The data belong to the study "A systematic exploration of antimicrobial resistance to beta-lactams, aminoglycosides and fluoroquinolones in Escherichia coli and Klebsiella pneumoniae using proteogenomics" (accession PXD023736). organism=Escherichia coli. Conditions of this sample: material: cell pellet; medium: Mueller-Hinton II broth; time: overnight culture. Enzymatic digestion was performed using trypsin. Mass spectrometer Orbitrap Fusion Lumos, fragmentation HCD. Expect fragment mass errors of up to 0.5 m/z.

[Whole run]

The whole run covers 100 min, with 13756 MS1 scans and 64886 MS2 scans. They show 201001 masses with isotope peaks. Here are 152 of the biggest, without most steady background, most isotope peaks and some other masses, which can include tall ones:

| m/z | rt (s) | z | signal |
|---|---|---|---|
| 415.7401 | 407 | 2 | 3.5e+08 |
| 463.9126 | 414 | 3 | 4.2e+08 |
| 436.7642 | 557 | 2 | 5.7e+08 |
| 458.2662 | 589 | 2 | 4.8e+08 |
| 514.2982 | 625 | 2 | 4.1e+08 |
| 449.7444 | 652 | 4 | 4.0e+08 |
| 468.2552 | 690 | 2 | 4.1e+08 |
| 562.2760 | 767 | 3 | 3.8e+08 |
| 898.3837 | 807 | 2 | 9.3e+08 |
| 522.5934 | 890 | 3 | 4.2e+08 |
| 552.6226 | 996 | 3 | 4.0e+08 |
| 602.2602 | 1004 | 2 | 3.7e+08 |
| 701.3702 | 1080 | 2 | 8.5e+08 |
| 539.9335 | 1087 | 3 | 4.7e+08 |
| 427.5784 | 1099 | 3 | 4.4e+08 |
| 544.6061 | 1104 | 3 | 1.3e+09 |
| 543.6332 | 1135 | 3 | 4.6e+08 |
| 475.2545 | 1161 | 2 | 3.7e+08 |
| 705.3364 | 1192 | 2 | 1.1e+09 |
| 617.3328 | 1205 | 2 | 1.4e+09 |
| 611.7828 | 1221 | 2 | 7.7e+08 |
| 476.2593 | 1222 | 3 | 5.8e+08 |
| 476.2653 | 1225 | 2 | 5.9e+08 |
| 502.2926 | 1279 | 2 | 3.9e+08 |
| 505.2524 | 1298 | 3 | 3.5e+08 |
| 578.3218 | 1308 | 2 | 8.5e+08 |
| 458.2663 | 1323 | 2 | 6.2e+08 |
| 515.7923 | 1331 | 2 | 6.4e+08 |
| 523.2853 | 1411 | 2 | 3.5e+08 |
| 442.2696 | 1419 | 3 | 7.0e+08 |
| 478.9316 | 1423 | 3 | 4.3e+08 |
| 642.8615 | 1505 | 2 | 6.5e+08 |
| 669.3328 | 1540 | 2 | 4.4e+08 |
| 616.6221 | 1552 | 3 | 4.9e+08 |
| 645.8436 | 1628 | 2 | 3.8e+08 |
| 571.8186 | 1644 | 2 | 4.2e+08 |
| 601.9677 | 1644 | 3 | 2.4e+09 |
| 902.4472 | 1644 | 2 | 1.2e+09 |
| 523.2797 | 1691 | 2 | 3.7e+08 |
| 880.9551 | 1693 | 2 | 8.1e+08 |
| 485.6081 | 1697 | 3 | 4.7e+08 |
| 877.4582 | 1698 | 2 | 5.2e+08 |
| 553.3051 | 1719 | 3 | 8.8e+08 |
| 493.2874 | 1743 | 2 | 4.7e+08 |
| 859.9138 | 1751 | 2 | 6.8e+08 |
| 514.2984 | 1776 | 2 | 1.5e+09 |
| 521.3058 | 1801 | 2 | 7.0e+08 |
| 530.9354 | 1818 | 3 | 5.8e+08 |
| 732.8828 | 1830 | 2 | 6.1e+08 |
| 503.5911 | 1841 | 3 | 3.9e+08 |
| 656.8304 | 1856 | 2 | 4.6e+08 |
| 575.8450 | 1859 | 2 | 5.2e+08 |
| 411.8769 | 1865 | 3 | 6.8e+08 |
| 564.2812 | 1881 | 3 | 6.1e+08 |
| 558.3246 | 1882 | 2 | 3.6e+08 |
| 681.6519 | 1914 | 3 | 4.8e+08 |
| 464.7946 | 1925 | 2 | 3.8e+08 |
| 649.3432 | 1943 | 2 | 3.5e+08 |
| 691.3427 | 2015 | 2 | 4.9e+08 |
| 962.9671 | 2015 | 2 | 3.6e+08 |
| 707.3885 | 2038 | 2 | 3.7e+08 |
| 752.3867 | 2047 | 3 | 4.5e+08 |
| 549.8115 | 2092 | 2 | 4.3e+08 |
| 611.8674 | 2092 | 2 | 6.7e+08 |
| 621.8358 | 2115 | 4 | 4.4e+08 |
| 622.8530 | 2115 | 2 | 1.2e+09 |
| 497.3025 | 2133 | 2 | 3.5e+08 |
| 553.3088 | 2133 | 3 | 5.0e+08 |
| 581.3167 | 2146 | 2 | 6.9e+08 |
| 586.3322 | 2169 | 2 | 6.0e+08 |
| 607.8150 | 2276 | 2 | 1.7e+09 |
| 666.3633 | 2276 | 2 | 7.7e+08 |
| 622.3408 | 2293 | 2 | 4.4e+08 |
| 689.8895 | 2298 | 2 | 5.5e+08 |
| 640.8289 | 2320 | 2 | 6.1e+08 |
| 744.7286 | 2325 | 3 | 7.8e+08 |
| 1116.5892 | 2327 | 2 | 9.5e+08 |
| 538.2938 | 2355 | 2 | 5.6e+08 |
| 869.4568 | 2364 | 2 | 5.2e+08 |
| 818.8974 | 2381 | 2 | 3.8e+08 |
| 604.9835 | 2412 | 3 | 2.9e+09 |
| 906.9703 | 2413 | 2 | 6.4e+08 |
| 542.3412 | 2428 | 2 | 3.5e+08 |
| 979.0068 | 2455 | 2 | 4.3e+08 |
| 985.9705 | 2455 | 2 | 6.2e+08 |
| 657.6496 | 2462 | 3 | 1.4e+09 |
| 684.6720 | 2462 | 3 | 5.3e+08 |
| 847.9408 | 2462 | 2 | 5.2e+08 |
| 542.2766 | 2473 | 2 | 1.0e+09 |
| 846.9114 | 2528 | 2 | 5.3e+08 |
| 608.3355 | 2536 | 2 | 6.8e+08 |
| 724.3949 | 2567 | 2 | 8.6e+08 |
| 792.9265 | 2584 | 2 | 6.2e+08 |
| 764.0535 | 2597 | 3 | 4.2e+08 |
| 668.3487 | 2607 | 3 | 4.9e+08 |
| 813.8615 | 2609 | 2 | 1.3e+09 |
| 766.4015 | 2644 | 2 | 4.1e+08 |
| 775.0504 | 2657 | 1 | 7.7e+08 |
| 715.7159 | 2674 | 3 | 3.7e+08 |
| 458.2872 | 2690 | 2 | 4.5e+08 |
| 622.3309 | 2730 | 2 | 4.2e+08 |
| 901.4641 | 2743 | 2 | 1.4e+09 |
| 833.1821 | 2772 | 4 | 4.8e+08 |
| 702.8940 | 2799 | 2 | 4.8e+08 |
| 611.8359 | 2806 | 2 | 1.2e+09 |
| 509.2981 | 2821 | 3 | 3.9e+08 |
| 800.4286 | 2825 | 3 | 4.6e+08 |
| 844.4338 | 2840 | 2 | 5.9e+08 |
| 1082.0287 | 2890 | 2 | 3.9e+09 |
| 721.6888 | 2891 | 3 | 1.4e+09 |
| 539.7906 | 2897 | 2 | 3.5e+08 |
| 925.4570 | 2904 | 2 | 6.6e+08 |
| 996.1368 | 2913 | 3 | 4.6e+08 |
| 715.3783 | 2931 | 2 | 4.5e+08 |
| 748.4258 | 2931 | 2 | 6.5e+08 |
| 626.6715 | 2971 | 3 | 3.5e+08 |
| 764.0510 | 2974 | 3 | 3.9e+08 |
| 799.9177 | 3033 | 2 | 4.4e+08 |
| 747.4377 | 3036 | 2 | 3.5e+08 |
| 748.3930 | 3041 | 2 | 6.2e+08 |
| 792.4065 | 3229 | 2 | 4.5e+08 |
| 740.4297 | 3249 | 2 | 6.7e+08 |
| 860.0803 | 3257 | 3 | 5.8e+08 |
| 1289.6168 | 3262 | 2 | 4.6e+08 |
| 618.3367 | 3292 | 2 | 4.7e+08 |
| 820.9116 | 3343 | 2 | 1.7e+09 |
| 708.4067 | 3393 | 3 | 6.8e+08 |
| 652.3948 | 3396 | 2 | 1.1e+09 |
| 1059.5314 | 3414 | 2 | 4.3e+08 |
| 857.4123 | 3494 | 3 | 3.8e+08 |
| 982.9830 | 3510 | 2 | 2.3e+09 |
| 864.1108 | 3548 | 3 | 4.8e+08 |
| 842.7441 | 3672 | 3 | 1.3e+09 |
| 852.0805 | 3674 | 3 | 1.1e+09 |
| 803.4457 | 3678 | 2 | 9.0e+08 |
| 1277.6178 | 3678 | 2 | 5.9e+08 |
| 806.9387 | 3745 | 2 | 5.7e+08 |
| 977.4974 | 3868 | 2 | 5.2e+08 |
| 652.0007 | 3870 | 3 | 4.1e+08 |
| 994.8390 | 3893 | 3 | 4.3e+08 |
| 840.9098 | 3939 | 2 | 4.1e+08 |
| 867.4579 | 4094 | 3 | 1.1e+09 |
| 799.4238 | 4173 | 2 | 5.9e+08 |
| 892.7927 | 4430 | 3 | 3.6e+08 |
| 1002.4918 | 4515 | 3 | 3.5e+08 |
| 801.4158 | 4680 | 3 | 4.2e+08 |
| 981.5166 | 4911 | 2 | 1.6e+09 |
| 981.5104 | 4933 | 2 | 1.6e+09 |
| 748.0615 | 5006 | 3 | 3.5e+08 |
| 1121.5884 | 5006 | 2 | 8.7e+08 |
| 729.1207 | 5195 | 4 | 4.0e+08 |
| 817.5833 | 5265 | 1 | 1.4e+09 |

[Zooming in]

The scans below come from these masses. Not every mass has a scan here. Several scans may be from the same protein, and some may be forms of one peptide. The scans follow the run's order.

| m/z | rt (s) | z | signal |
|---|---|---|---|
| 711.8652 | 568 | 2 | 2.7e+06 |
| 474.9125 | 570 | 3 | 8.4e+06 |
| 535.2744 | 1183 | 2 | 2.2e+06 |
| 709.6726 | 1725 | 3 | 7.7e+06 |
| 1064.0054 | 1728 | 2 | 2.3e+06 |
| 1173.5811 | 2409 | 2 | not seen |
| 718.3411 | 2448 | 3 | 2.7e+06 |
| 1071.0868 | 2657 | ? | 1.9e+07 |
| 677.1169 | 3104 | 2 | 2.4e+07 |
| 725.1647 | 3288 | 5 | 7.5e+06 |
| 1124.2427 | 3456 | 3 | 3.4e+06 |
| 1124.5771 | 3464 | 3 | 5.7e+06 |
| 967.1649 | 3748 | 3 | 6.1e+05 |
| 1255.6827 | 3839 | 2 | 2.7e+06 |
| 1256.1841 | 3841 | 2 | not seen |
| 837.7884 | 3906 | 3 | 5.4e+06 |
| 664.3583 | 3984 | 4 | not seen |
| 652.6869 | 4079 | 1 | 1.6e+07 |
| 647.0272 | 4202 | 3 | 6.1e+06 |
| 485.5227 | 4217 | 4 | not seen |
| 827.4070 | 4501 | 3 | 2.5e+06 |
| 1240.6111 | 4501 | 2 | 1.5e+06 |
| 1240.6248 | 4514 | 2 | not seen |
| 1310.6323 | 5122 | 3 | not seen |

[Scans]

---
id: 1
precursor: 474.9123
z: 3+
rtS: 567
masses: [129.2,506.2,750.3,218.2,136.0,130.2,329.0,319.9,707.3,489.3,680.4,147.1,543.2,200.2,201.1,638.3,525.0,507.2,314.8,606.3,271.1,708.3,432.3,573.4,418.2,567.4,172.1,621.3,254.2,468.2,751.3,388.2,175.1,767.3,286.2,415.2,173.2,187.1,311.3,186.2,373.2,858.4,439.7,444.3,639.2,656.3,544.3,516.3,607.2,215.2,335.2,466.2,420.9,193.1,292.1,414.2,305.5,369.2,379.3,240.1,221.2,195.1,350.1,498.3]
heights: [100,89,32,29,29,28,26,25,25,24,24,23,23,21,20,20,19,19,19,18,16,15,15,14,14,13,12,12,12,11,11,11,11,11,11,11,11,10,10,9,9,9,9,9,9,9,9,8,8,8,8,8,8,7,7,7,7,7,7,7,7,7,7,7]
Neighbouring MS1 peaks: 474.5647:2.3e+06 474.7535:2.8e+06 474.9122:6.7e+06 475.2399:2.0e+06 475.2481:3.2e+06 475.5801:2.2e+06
Identified fragments:
y1-H2O+: 129.2
Imm-Y: 136.0
y1+: 147.1
y2+: 218.2
b2+: 286.2
y6++: 319.9
b3+: 415.2
y4+: 418.2
b4+: 543.2
b4+ iso1: 544.3
y6+ or b5-H2O+: 638.3
b5+: 656.3
y7-NH3+: 750.3
y7-NH3+ iso1: 751.3
y7+: 767.3
Putative peptide: EREKLEGYAEAK (0.99)

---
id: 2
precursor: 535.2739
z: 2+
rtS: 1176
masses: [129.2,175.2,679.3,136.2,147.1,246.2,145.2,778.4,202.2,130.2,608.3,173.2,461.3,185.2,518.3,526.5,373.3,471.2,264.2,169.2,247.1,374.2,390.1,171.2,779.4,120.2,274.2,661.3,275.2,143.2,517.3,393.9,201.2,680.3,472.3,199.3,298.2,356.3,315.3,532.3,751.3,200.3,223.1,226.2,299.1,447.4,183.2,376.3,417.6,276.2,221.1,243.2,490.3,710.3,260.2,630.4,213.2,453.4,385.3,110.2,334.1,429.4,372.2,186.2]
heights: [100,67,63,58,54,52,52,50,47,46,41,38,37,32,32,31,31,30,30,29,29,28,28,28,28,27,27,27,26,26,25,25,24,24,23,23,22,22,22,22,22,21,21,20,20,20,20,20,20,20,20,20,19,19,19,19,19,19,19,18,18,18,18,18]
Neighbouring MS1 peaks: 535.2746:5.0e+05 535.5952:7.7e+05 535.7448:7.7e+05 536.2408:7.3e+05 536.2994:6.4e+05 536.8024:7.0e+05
Identified fragments:
Imm-F: 120.2
Imm-Y: 136.2
y1+: 175.2
b2-H2O+: 274.2
y3-H2O+: 372.2
y3+: 390.1
y4+: 461.3
y8++: 471.2
p-H2O++: 526.5
y5+: 608.3
y6-H2O+: 661.3
y6+: 679.3
y7+: 778.4
y7+ iso1: 779.4
Putative peptide: QYVAFASQR (0.99)

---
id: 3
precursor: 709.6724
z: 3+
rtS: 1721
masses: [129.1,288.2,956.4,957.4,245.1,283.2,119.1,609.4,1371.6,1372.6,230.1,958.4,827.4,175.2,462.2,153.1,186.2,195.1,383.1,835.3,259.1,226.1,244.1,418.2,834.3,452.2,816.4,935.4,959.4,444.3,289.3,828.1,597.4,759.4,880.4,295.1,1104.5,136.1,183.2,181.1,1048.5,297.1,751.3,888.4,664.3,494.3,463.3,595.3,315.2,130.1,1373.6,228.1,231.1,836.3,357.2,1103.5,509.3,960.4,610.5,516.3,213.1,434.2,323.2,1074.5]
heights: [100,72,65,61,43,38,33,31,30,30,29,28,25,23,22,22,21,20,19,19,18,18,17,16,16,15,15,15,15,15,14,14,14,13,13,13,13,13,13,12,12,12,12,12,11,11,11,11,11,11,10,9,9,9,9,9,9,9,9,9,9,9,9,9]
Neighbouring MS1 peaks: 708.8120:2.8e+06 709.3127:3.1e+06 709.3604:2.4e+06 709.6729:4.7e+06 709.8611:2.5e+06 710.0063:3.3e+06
Identified fragments:
y1+: 175.2
b2-NH3+: 213.1
b2+: 230.1
y2+: 288.2
y5++: 323.2
y4+: 516.3
y6+: 759.4
y15++: 827.4
y7+: 888.4
y9+: 1074.5
y12+: 1371.6
y12+ iso1: 1372.6
Putative peptide: TQPM[+15.9949]PGKPAEDAENELDIR (0.99)

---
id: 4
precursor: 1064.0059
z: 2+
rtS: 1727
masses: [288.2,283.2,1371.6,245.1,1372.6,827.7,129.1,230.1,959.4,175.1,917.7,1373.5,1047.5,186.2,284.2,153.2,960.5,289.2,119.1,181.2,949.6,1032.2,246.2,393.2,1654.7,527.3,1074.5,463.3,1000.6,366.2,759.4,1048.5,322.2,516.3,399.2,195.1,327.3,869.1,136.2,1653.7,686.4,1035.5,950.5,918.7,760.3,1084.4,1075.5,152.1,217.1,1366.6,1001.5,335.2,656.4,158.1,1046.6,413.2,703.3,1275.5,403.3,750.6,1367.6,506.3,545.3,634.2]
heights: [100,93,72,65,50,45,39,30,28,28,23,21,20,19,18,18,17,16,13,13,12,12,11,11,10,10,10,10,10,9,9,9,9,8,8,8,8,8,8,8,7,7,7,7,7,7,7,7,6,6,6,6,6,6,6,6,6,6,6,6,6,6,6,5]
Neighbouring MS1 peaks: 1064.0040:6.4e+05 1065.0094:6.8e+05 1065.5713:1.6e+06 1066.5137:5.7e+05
Same neutral mass as scan 3, at another charge and at about the same time. Shared peaks include that scan's b2+, y1+, y2+, y4+, y6+, y9+, y12+ and y15++.
Identified fragments:
y1-NH3+: 158.1
y1+: 175.1
b2+: 230.1
y2+: 288.2
b3+: 327.3
y3+: 403.3
y4+: 516.3
b10++: 527.3
y12++: 686.4
y13++: 750.6
y6+: 759.4
y15++: 827.7
y17++: 949.6
y8+: 959.4
y8+ iso1: 960.5
b10-H2O+: 1035.5
y9+: 1074.5
y9+ iso1: 1075.5
y12+: 1371.6
y12+ iso1: 1372.6
y15+: 1653.7
Putative peptide: TQPM[+15.9949]PGKPAEDAENELDIR (0.99)

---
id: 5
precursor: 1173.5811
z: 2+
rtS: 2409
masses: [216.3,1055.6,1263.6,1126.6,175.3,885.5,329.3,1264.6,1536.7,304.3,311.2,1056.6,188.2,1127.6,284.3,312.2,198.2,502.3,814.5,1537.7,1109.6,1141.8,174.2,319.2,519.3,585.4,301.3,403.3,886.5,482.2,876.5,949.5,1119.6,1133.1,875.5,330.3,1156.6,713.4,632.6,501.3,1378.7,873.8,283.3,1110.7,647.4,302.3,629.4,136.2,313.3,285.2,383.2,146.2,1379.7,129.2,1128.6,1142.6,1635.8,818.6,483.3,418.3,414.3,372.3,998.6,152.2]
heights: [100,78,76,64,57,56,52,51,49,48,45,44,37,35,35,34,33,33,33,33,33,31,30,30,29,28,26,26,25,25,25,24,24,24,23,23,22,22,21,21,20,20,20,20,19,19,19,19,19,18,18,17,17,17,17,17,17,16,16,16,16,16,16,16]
Identified fragments:
y1+: 175.3
a2+: 188.2
b2-H2O+: 198.2
b2+: 216.3
a3+: 301.3
y2+: 304.3
b3-H2O+: 311.2
b3+: 329.3
y3+: 403.3
b4-H2O+: 501.3
y4+: 502.3
b4+: 519.3
b5-H2O+: 629.4
b5+: 647.4
a8+: 876.5
y8+: 949.5
y10+: 1119.6
b10+: 1156.6
Putative peptide: NTLW[+3.9949]QVGTDHAGIATQM[+15.9949]VVER (0.90)

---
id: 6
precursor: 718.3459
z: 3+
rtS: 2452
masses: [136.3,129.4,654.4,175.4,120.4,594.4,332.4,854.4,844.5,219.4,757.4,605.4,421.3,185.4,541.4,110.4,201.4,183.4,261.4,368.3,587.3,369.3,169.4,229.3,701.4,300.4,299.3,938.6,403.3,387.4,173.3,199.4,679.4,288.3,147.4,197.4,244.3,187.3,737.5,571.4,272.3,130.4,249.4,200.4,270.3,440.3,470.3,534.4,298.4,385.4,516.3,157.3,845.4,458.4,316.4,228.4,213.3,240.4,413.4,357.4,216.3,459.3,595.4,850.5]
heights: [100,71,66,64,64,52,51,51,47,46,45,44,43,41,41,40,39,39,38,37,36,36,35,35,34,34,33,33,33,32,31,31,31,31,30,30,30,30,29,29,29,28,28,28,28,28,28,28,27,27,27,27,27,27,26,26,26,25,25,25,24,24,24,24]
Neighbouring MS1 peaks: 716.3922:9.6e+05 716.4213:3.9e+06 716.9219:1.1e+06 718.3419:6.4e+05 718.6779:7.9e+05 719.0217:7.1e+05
Relative to scan 4, this peptide measures about 26.02 Da heavier. Shared peaks include that scan's y1+, y2+, y3+ and y4+.
Identified fragments:
y1-H2O+: 157.3
y1+: 175.4
a2+: 244.3
y2-H2O+: 270.3
b2+: 272.3
y2+: 288.3
y3-H2O+: 385.4
y3+: 403.3
b8++: 440.3
y4+: 516.3
b6+: 654.4
Putative peptide: [+42.0106]-TQPMPGKPAEDAENELDIR (0.90)

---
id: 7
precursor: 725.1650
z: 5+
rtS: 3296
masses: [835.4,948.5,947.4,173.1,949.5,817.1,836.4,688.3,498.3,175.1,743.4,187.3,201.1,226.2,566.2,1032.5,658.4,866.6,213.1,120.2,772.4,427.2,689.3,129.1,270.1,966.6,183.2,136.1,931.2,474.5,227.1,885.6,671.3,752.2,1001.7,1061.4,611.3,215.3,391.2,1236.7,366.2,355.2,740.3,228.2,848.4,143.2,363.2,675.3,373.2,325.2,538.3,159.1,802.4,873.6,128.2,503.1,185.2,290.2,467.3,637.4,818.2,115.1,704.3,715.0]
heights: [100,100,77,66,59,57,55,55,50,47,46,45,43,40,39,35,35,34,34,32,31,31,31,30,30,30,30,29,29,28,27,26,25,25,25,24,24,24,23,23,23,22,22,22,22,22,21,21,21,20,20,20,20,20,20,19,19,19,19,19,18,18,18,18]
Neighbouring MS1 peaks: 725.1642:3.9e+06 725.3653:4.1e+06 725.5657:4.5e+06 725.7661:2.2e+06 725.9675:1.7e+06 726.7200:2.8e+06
Identified fragments: no ion series assigned
Putative peptide: unidentified

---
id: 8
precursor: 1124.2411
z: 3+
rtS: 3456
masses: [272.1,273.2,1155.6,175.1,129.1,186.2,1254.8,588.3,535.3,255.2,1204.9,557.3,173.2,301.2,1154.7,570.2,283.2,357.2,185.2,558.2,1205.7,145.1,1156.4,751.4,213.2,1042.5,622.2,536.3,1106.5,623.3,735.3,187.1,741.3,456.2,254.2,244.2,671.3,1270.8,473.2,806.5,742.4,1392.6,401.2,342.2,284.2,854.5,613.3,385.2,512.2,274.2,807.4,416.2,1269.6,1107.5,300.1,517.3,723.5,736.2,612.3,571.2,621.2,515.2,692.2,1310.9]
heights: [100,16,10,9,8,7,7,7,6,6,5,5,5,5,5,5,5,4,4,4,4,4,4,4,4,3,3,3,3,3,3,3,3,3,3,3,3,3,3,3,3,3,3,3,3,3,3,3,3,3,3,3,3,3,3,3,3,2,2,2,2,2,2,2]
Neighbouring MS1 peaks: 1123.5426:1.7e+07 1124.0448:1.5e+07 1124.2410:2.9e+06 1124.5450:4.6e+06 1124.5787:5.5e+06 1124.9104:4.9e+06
Identified fragments:
a2+: 145.1
b2+: 173.2
y1+: 175.1
y2-NH3+: 255.2
y2+: 272.1
b5-NH3+: 456.2
b5+: 473.2
b6-H2O+: 570.2
b6+: 588.3
y5+: 613.3
b7+: 751.4
y11+: 1154.7
y12+: 1269.6
y25++: 1310.9
Putative peptide: TADGKDYLVVATTRPETLLGDTGVAVNPEDPR (0.90)

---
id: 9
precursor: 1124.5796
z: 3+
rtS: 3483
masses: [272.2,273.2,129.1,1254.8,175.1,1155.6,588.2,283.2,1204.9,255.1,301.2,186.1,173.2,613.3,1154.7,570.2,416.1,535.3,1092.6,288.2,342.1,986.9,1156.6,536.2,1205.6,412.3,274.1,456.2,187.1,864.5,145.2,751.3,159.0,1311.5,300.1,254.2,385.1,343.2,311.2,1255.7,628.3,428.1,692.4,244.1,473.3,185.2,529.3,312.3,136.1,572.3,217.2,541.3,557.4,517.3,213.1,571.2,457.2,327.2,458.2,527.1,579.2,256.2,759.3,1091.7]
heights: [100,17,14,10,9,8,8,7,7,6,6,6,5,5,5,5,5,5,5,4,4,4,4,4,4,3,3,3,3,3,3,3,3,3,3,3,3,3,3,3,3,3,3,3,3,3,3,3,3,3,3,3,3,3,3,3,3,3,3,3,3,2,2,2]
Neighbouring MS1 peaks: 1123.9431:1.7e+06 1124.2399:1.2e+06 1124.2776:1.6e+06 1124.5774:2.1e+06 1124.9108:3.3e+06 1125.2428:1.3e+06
Identified fragments:
Imm-Y: 136.1
a2+: 145.2
b2+: 173.2
y1+: 175.1
y2-H2O+: 254.2
y2-NH3+: 255.1
y2+: 272.2
b3+: 288.2
b4-H2O+: 327.2
b5-NH3+: 456.2
b5+: 473.3
b6-H2O+: 570.2
b6+: 588.2
y5+: 613.3
b7+: 751.3
b8+: 864.5
y11+: 1154.7
Putative peptide: TADGKDYLVVATTRPETLLGDTGVAVNPEDPR as its M+1 isotope (0.35)

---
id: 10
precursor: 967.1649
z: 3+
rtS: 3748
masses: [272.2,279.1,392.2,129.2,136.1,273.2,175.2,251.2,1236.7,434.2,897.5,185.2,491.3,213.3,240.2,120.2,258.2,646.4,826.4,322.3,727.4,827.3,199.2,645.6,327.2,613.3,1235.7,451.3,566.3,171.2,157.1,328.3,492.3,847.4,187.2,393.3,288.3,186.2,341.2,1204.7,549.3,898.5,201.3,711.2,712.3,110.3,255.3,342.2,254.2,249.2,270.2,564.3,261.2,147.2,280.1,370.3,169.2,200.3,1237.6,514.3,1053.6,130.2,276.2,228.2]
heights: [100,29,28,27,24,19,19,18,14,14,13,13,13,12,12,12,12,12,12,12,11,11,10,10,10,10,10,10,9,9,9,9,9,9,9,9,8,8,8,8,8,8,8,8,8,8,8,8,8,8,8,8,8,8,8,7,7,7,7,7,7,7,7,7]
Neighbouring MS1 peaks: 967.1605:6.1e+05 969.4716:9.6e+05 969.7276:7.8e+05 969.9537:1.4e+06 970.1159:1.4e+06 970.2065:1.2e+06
Identified fragments:
Imm-Y: 136.1
y1-H2O+: 157.1
y1+: 175.2
y2-H2O+: 254.2
b2-H2O+: 261.2
y2+: 272.2
b2+: 279.1
y3-NH3+: 370.3
b3+: 392.2
b3+ iso1: 393.3
b4+: 491.3
y5+: 613.3
y6+: 727.4
y7+: 826.4
y8+: 897.5
y8+ iso1: 898.5
y10+: 1053.6
y23++: 1204.7
Putative peptide: DYLVVATTRPETLLGDTGVAVNPEDPR as its M+1 isotope (0.40)

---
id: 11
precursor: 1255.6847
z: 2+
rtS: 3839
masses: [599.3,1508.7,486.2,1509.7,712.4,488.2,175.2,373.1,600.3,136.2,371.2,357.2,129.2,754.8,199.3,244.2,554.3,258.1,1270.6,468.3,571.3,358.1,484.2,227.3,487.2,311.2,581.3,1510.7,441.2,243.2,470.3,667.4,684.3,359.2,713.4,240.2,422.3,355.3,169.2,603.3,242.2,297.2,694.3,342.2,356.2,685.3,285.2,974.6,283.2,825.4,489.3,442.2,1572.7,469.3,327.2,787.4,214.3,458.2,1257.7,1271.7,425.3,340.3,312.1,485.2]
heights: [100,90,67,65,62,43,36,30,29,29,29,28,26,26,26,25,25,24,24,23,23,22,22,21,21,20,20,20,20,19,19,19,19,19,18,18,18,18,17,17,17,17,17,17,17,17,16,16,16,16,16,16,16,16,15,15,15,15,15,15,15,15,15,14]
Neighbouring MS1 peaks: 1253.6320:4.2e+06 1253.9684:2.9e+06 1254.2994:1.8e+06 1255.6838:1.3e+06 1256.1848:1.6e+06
Identified fragments:
y1+: 175.2
a2+: 199.3
b2+: 227.3
b3+: 342.2
y3+: 359.2
a4+: 371.2
b5+: 470.3
y4+: 488.2
y4+ iso1: 489.3
a6+: 571.3
b6-H2O+: 581.3
b6+: 599.3
b6+ iso1: 600.3
y5+: 603.3
a7+: 684.3
b7-H2O+: 694.3
b7+: 712.4
b7+ iso1: 713.4
b8+: 825.4
y8+: 974.6
y11+: 1257.7
y14+: 1572.7
Putative peptide: IIDGAELLIPM[+15.9949]AGLINKEDELAR (0.99)

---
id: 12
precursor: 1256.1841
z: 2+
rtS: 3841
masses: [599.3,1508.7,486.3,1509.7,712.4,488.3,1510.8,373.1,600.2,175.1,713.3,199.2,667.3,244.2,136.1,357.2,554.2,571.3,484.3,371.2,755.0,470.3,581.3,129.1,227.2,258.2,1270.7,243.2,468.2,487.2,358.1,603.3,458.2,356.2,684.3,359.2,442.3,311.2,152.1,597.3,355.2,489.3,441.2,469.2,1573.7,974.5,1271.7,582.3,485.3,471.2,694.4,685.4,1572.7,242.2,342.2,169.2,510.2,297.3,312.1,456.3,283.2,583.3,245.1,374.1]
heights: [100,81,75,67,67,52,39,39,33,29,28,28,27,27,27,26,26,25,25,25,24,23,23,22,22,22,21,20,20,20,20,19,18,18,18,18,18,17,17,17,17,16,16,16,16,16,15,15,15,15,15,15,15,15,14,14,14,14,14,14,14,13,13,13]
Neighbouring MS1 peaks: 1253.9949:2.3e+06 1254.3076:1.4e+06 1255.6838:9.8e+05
Identified fragments:
y1+: 175.1
a2+: 199.2
b2+: 227.2
b3+: 342.2
y3+: 359.2
a4+: 371.2
a5+: 442.3
b5+: 470.3
y4+: 488.3
y4+ iso1: 489.3
a6+: 571.3
b6-H2O+: 581.3
b6+: 599.3
b6+ iso1: 600.2
y5+: 603.3
a7+: 684.3
b7-H2O+: 694.4
b7+: 712.4
b7+ iso1: 713.3
y8+: 974.5
y14+: 1572.7
y14+ iso1: 1573.7
Putative peptide: IIDGAELLIPM[+15.9949]AGLINKEDELAR as its M+1 isotope (0.99)

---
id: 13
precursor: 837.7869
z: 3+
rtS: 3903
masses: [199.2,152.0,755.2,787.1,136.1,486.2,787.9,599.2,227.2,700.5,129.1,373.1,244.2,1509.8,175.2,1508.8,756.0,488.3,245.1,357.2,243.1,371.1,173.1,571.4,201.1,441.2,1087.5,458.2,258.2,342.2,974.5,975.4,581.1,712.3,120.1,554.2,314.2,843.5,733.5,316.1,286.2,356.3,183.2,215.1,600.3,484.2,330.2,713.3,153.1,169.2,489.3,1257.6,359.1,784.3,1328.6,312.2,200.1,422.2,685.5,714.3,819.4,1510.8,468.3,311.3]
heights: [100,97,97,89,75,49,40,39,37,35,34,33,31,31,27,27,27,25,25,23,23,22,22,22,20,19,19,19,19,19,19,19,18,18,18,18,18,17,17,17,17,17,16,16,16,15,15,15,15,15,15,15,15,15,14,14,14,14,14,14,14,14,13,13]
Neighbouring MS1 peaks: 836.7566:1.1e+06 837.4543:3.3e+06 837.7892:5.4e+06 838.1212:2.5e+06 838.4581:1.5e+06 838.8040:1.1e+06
Identified fragments:
y1+: 175.2
a2+: 199.2
b2+: 227.2
a3+: 314.2
b3+: 342.2
y3+: 359.1
y4+: 488.3
b6+: 599.2
b6+ iso1: 600.3
b7+ or b14++: 712.3
y14++: 787.1
y15++ or y7-NH3+: 843.5
y8+: 974.5
y9+: 1087.5
y11+: 1257.6
y12+: 1328.6
Putative peptide: IIDGAELLIPM[+15.9949]AGLINKEDELAR as its M+1 isotope (0.40)

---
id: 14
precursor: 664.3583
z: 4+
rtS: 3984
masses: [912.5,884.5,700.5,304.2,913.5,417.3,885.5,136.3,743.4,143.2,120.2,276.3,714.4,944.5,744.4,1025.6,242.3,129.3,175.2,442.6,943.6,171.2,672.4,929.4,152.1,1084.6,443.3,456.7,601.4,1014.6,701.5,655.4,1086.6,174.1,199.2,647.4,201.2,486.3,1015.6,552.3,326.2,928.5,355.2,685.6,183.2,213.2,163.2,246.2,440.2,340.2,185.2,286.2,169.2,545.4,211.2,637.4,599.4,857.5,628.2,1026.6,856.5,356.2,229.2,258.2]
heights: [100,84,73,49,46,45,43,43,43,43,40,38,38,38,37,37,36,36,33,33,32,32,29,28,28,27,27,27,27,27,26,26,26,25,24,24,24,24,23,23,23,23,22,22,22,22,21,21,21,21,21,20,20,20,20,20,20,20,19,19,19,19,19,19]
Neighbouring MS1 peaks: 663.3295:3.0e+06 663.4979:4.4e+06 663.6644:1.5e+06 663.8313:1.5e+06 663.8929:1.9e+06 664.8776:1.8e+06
Identified fragments:
y2++: 152.1
y1+: 175.2
b2-NH3+: 199.2
y2-NH3+: 286.2
b5+: 486.3
y4+: 545.4
b6+: 599.4
y11++: 628.2
y12++: 685.6
b7+: 714.4
y7+: 884.5
y7+ iso1: 885.5
y9+: 1084.6
Putative peptide: SKGNVIDPLDM[+15.9949]VDGISLPELLEKR (0.90)

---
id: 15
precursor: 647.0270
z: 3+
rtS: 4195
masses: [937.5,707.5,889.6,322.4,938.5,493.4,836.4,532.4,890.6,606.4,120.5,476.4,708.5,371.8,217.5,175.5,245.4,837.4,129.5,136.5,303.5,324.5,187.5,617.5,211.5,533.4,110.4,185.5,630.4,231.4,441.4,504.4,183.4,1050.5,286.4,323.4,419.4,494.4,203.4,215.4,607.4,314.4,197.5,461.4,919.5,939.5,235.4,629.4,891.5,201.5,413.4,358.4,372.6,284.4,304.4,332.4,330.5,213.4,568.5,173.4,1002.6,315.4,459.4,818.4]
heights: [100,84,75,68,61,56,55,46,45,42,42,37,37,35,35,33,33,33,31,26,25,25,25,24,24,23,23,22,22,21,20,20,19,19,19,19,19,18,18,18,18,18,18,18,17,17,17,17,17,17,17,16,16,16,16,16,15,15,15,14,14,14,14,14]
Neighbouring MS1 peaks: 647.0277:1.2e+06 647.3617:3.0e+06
Identified fragments:
Imm-F: 120.5
b3+: 322.4
b7++: 371.8
b4+: 419.4
y3+: 493.4
y3+ iso1: 494.4
a5+: 504.4
b5+: 532.4
y4+: 606.4
y4+ iso1: 607.4
y5+: 707.5
y5+ iso1: 708.5
y6+: 836.4
y6+ iso1: 837.4
b8+: 889.6
b8+ iso1: 890.6
y7-H2O+: 919.5
y7+: 937.5
y7+ iso1: 938.5
b9+: 1002.6
y8+: 1050.5
Putative peptide: LAHPIIPFITETIW[+3.9949]QR (0.90)

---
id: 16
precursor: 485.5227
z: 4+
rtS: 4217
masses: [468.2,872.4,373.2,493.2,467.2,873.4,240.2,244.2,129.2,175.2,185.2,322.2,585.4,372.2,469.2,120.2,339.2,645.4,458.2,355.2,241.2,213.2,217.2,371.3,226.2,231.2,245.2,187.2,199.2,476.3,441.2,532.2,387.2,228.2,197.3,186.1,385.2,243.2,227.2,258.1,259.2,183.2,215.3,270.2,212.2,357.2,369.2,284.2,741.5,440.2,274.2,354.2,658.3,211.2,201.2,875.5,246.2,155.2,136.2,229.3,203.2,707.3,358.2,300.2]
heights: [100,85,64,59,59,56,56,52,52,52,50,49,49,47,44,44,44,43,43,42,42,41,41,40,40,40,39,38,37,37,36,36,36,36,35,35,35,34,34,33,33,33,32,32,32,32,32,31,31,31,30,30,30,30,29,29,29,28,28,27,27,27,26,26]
Same neutral mass as scan 15, at another charge and at about the same time. Shared peaks include that scan's b3+, y3+ and y5+.
Identified fragments:
Imm-F: 120.2
y1+: 175.2
b2+: 185.2
b4-H2O++: 201.2
b3+: 322.2
y5++: 354.2
y3+: 493.2
b6+: 645.4
b12-H2O++: 658.3
y5+: 707.3
Putative peptide: LAHPIIPFITETIW[+3.9949]QR (0.85)

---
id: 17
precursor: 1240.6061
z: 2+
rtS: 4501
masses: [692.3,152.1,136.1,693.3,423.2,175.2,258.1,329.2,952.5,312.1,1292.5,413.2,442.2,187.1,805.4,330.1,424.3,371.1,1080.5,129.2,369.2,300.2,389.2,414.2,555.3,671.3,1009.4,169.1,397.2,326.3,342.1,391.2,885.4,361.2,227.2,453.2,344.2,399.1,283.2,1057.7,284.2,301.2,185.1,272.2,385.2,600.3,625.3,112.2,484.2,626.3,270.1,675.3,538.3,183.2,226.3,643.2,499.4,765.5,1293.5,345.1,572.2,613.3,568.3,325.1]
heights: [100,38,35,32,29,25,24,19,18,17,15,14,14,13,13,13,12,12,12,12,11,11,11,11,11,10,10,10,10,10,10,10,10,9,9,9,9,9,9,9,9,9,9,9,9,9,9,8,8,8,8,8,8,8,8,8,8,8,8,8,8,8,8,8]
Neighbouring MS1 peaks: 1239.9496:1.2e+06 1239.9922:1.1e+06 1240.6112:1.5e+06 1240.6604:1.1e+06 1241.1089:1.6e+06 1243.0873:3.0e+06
Identified fragments:
b2-H2O+: 169.1
y1+: 175.2
b2+: 187.1
b3+: 258.1
b4+: 329.2
y3+: 423.2
b5+: 442.2
y4+: 538.3
b6+: 555.3
y6-NH3+: 675.3
y6+: 692.3
y6+ iso1: 693.3
y7+: 805.4
y8+: 952.5
y9+: 1080.5
Putative peptide: ADAALLDEM[+15.9949]INNIQFIPGDFTR (0.99)

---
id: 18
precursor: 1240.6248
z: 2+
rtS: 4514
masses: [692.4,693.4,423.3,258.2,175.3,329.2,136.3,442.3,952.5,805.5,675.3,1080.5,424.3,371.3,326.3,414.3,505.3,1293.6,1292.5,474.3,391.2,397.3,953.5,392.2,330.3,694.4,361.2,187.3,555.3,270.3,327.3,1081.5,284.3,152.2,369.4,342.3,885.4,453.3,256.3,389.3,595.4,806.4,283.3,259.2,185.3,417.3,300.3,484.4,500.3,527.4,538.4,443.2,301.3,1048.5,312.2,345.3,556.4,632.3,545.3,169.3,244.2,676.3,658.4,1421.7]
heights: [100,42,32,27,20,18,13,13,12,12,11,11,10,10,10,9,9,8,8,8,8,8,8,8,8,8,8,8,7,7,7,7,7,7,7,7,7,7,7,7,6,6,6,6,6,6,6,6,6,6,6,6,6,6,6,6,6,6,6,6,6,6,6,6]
Same precursor as scan 17 and at about the same time. Recurring here: scan 17's b6+, y1+, y3+, y4+, y6+, y7+, y8+ and y9+.
Identified fragments:
b2-H2O+: 169.3
y1+: 175.3
b2+: 187.3
b3+: 258.2
b4+: 329.2
a5+: 414.3
y3+: 423.3
b5+: 442.3
a6+: 527.4
y4+: 538.4
b6+: 555.3
y5+: 595.4
y6-NH3+: 675.3
y6-NH3+ iso1: 676.3
y6+: 692.4
y6+ iso1: 693.4
y7+: 805.5
y7+ iso1: 806.4
y8+: 952.5
y8+ iso1: 953.5
y9+: 1080.5
y9+ iso1: 1081.5
y12+: 1421.7
Putative peptide: ADAALLDEM[+15.9949]INNIQFIPGDFTR (0.90)

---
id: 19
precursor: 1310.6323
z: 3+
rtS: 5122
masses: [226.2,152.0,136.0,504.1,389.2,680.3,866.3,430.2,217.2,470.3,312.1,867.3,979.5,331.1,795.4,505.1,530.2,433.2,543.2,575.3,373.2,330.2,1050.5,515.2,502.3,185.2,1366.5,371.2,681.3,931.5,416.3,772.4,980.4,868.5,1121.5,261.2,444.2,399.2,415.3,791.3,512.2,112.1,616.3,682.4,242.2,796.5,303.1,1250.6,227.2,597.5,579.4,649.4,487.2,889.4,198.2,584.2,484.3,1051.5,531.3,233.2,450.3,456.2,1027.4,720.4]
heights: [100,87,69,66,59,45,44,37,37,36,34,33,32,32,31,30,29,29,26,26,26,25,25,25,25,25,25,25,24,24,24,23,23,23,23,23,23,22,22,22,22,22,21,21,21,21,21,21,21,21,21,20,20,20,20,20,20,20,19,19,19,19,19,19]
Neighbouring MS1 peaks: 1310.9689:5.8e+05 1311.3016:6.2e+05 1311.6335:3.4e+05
Identified fragments:
Imm-Y: 136.0
a2+: 185.2
y2-H2O+: 242.2
b3+: 373.2
b4+: 430.2
y3-NH3+: 433.2
y3+: 450.3
b5+: 543.2
y4+: 579.4
y5+: 680.3
y5+ iso1: 681.3
y6+: 795.4
y7+: 866.3
b9+: 931.5
y8+: 979.5
y8+ iso1: 980.4
y9+: 1050.5
y9+ iso1: 1051.5
y10+: 1121.5
y11+: 1250.6
Putative peptide: VLC[+57.0215]GITADTIM[+15.9949]LQPFPQYDASQVDEAALADTEW[+3.9949]LK (0.40)

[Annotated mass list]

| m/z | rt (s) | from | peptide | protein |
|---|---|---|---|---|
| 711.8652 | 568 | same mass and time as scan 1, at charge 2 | EREKLEGYAEAK | valS |
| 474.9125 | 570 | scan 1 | EREKLEGYAEAK | valS |
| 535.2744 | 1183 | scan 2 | QYVAFASQR | wzzE |
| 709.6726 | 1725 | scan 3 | TQPM[+15.9949]PGKPAEDAENELDIR | wzzE |
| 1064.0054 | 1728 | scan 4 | TQPM[+15.9949]PGKPAEDAENELDIR | wzzE |
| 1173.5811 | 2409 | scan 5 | NTLW[+3.9949]QVGTDHAGIATQM[+15.9949]VVER | valS |
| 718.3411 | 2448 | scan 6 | [+42.0106]-TQPMPGKPAEDAENELDIR | wzzE |
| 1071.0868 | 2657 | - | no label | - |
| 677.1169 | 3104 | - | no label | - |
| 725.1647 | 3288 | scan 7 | no label | - |
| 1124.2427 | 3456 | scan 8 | TADGKDYLVVATTRPETLLGDTGVAVNPEDPR | valS |
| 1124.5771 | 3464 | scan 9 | TADGKDYLVVATTRPETLLGDTGVAVNPEDPR as its M+1 isotope (only a guess) | valS, if the peptide is right |
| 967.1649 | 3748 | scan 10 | DYLVVATTRPETLLGDTGVAVNPEDPR as its M+1 isotope (only a guess) | valS, if the peptide is right |
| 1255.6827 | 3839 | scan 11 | IIDGAELLIPM[+15.9949]AGLINKEDELAR | valS |
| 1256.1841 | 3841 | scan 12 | IIDGAELLIPM[+15.9949]AGLINKEDELAR as its M+1 isotope | valS |
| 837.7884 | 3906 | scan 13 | IIDGAELLIPM[+15.9949]AGLINKEDELAR as its M+1 isotope (only a guess) | valS, if the peptide is right |
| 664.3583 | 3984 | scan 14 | SKGNVIDPLDM[+15.9949]VDGISLPELLEKR | valS |
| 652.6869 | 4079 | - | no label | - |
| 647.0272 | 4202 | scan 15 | LAHPIIPFITETIW[+3.9949]QR | valS |
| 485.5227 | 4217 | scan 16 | LAHPIIPFITETIW[+3.9949]QR | valS |
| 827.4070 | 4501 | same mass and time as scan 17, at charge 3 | ADAALLDEM[+15.9949]INNIQFIPGDFTR | wzzE |
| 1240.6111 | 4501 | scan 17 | ADAALLDEM[+15.9949]INNIQFIPGDFTR | wzzE |
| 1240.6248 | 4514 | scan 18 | ADAALLDEM[+15.9949]INNIQFIPGDFTR | wzzE |
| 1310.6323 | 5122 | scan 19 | VLC[+57.0215]GITADTIM[+15.9949]LQPFPQYDASQVDEAALADTEW[+3.9949]LK (only a guess) | valS, if the peptide is right |

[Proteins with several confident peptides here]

- Scans 1, 5, 8, 11, 12, 14, 15 and 16: 6 peptides of Valine--tRNA ligase (valS, Q8XCB3). These scans cover residues 72-92, 210-241, 558-581, 749-764, 869-891 and 927-938 of its 951 residues. Scans 9, 10, 13 and 19 may belong here too.
- Scans 2, 3, 4, 6, 17 and 18: 3 peptides of ECA polysaccharide chain length modulation protein (wzzE, P0AG01). These scans cover residues 2-20, 134-155 and 177-185 of its 348 residues.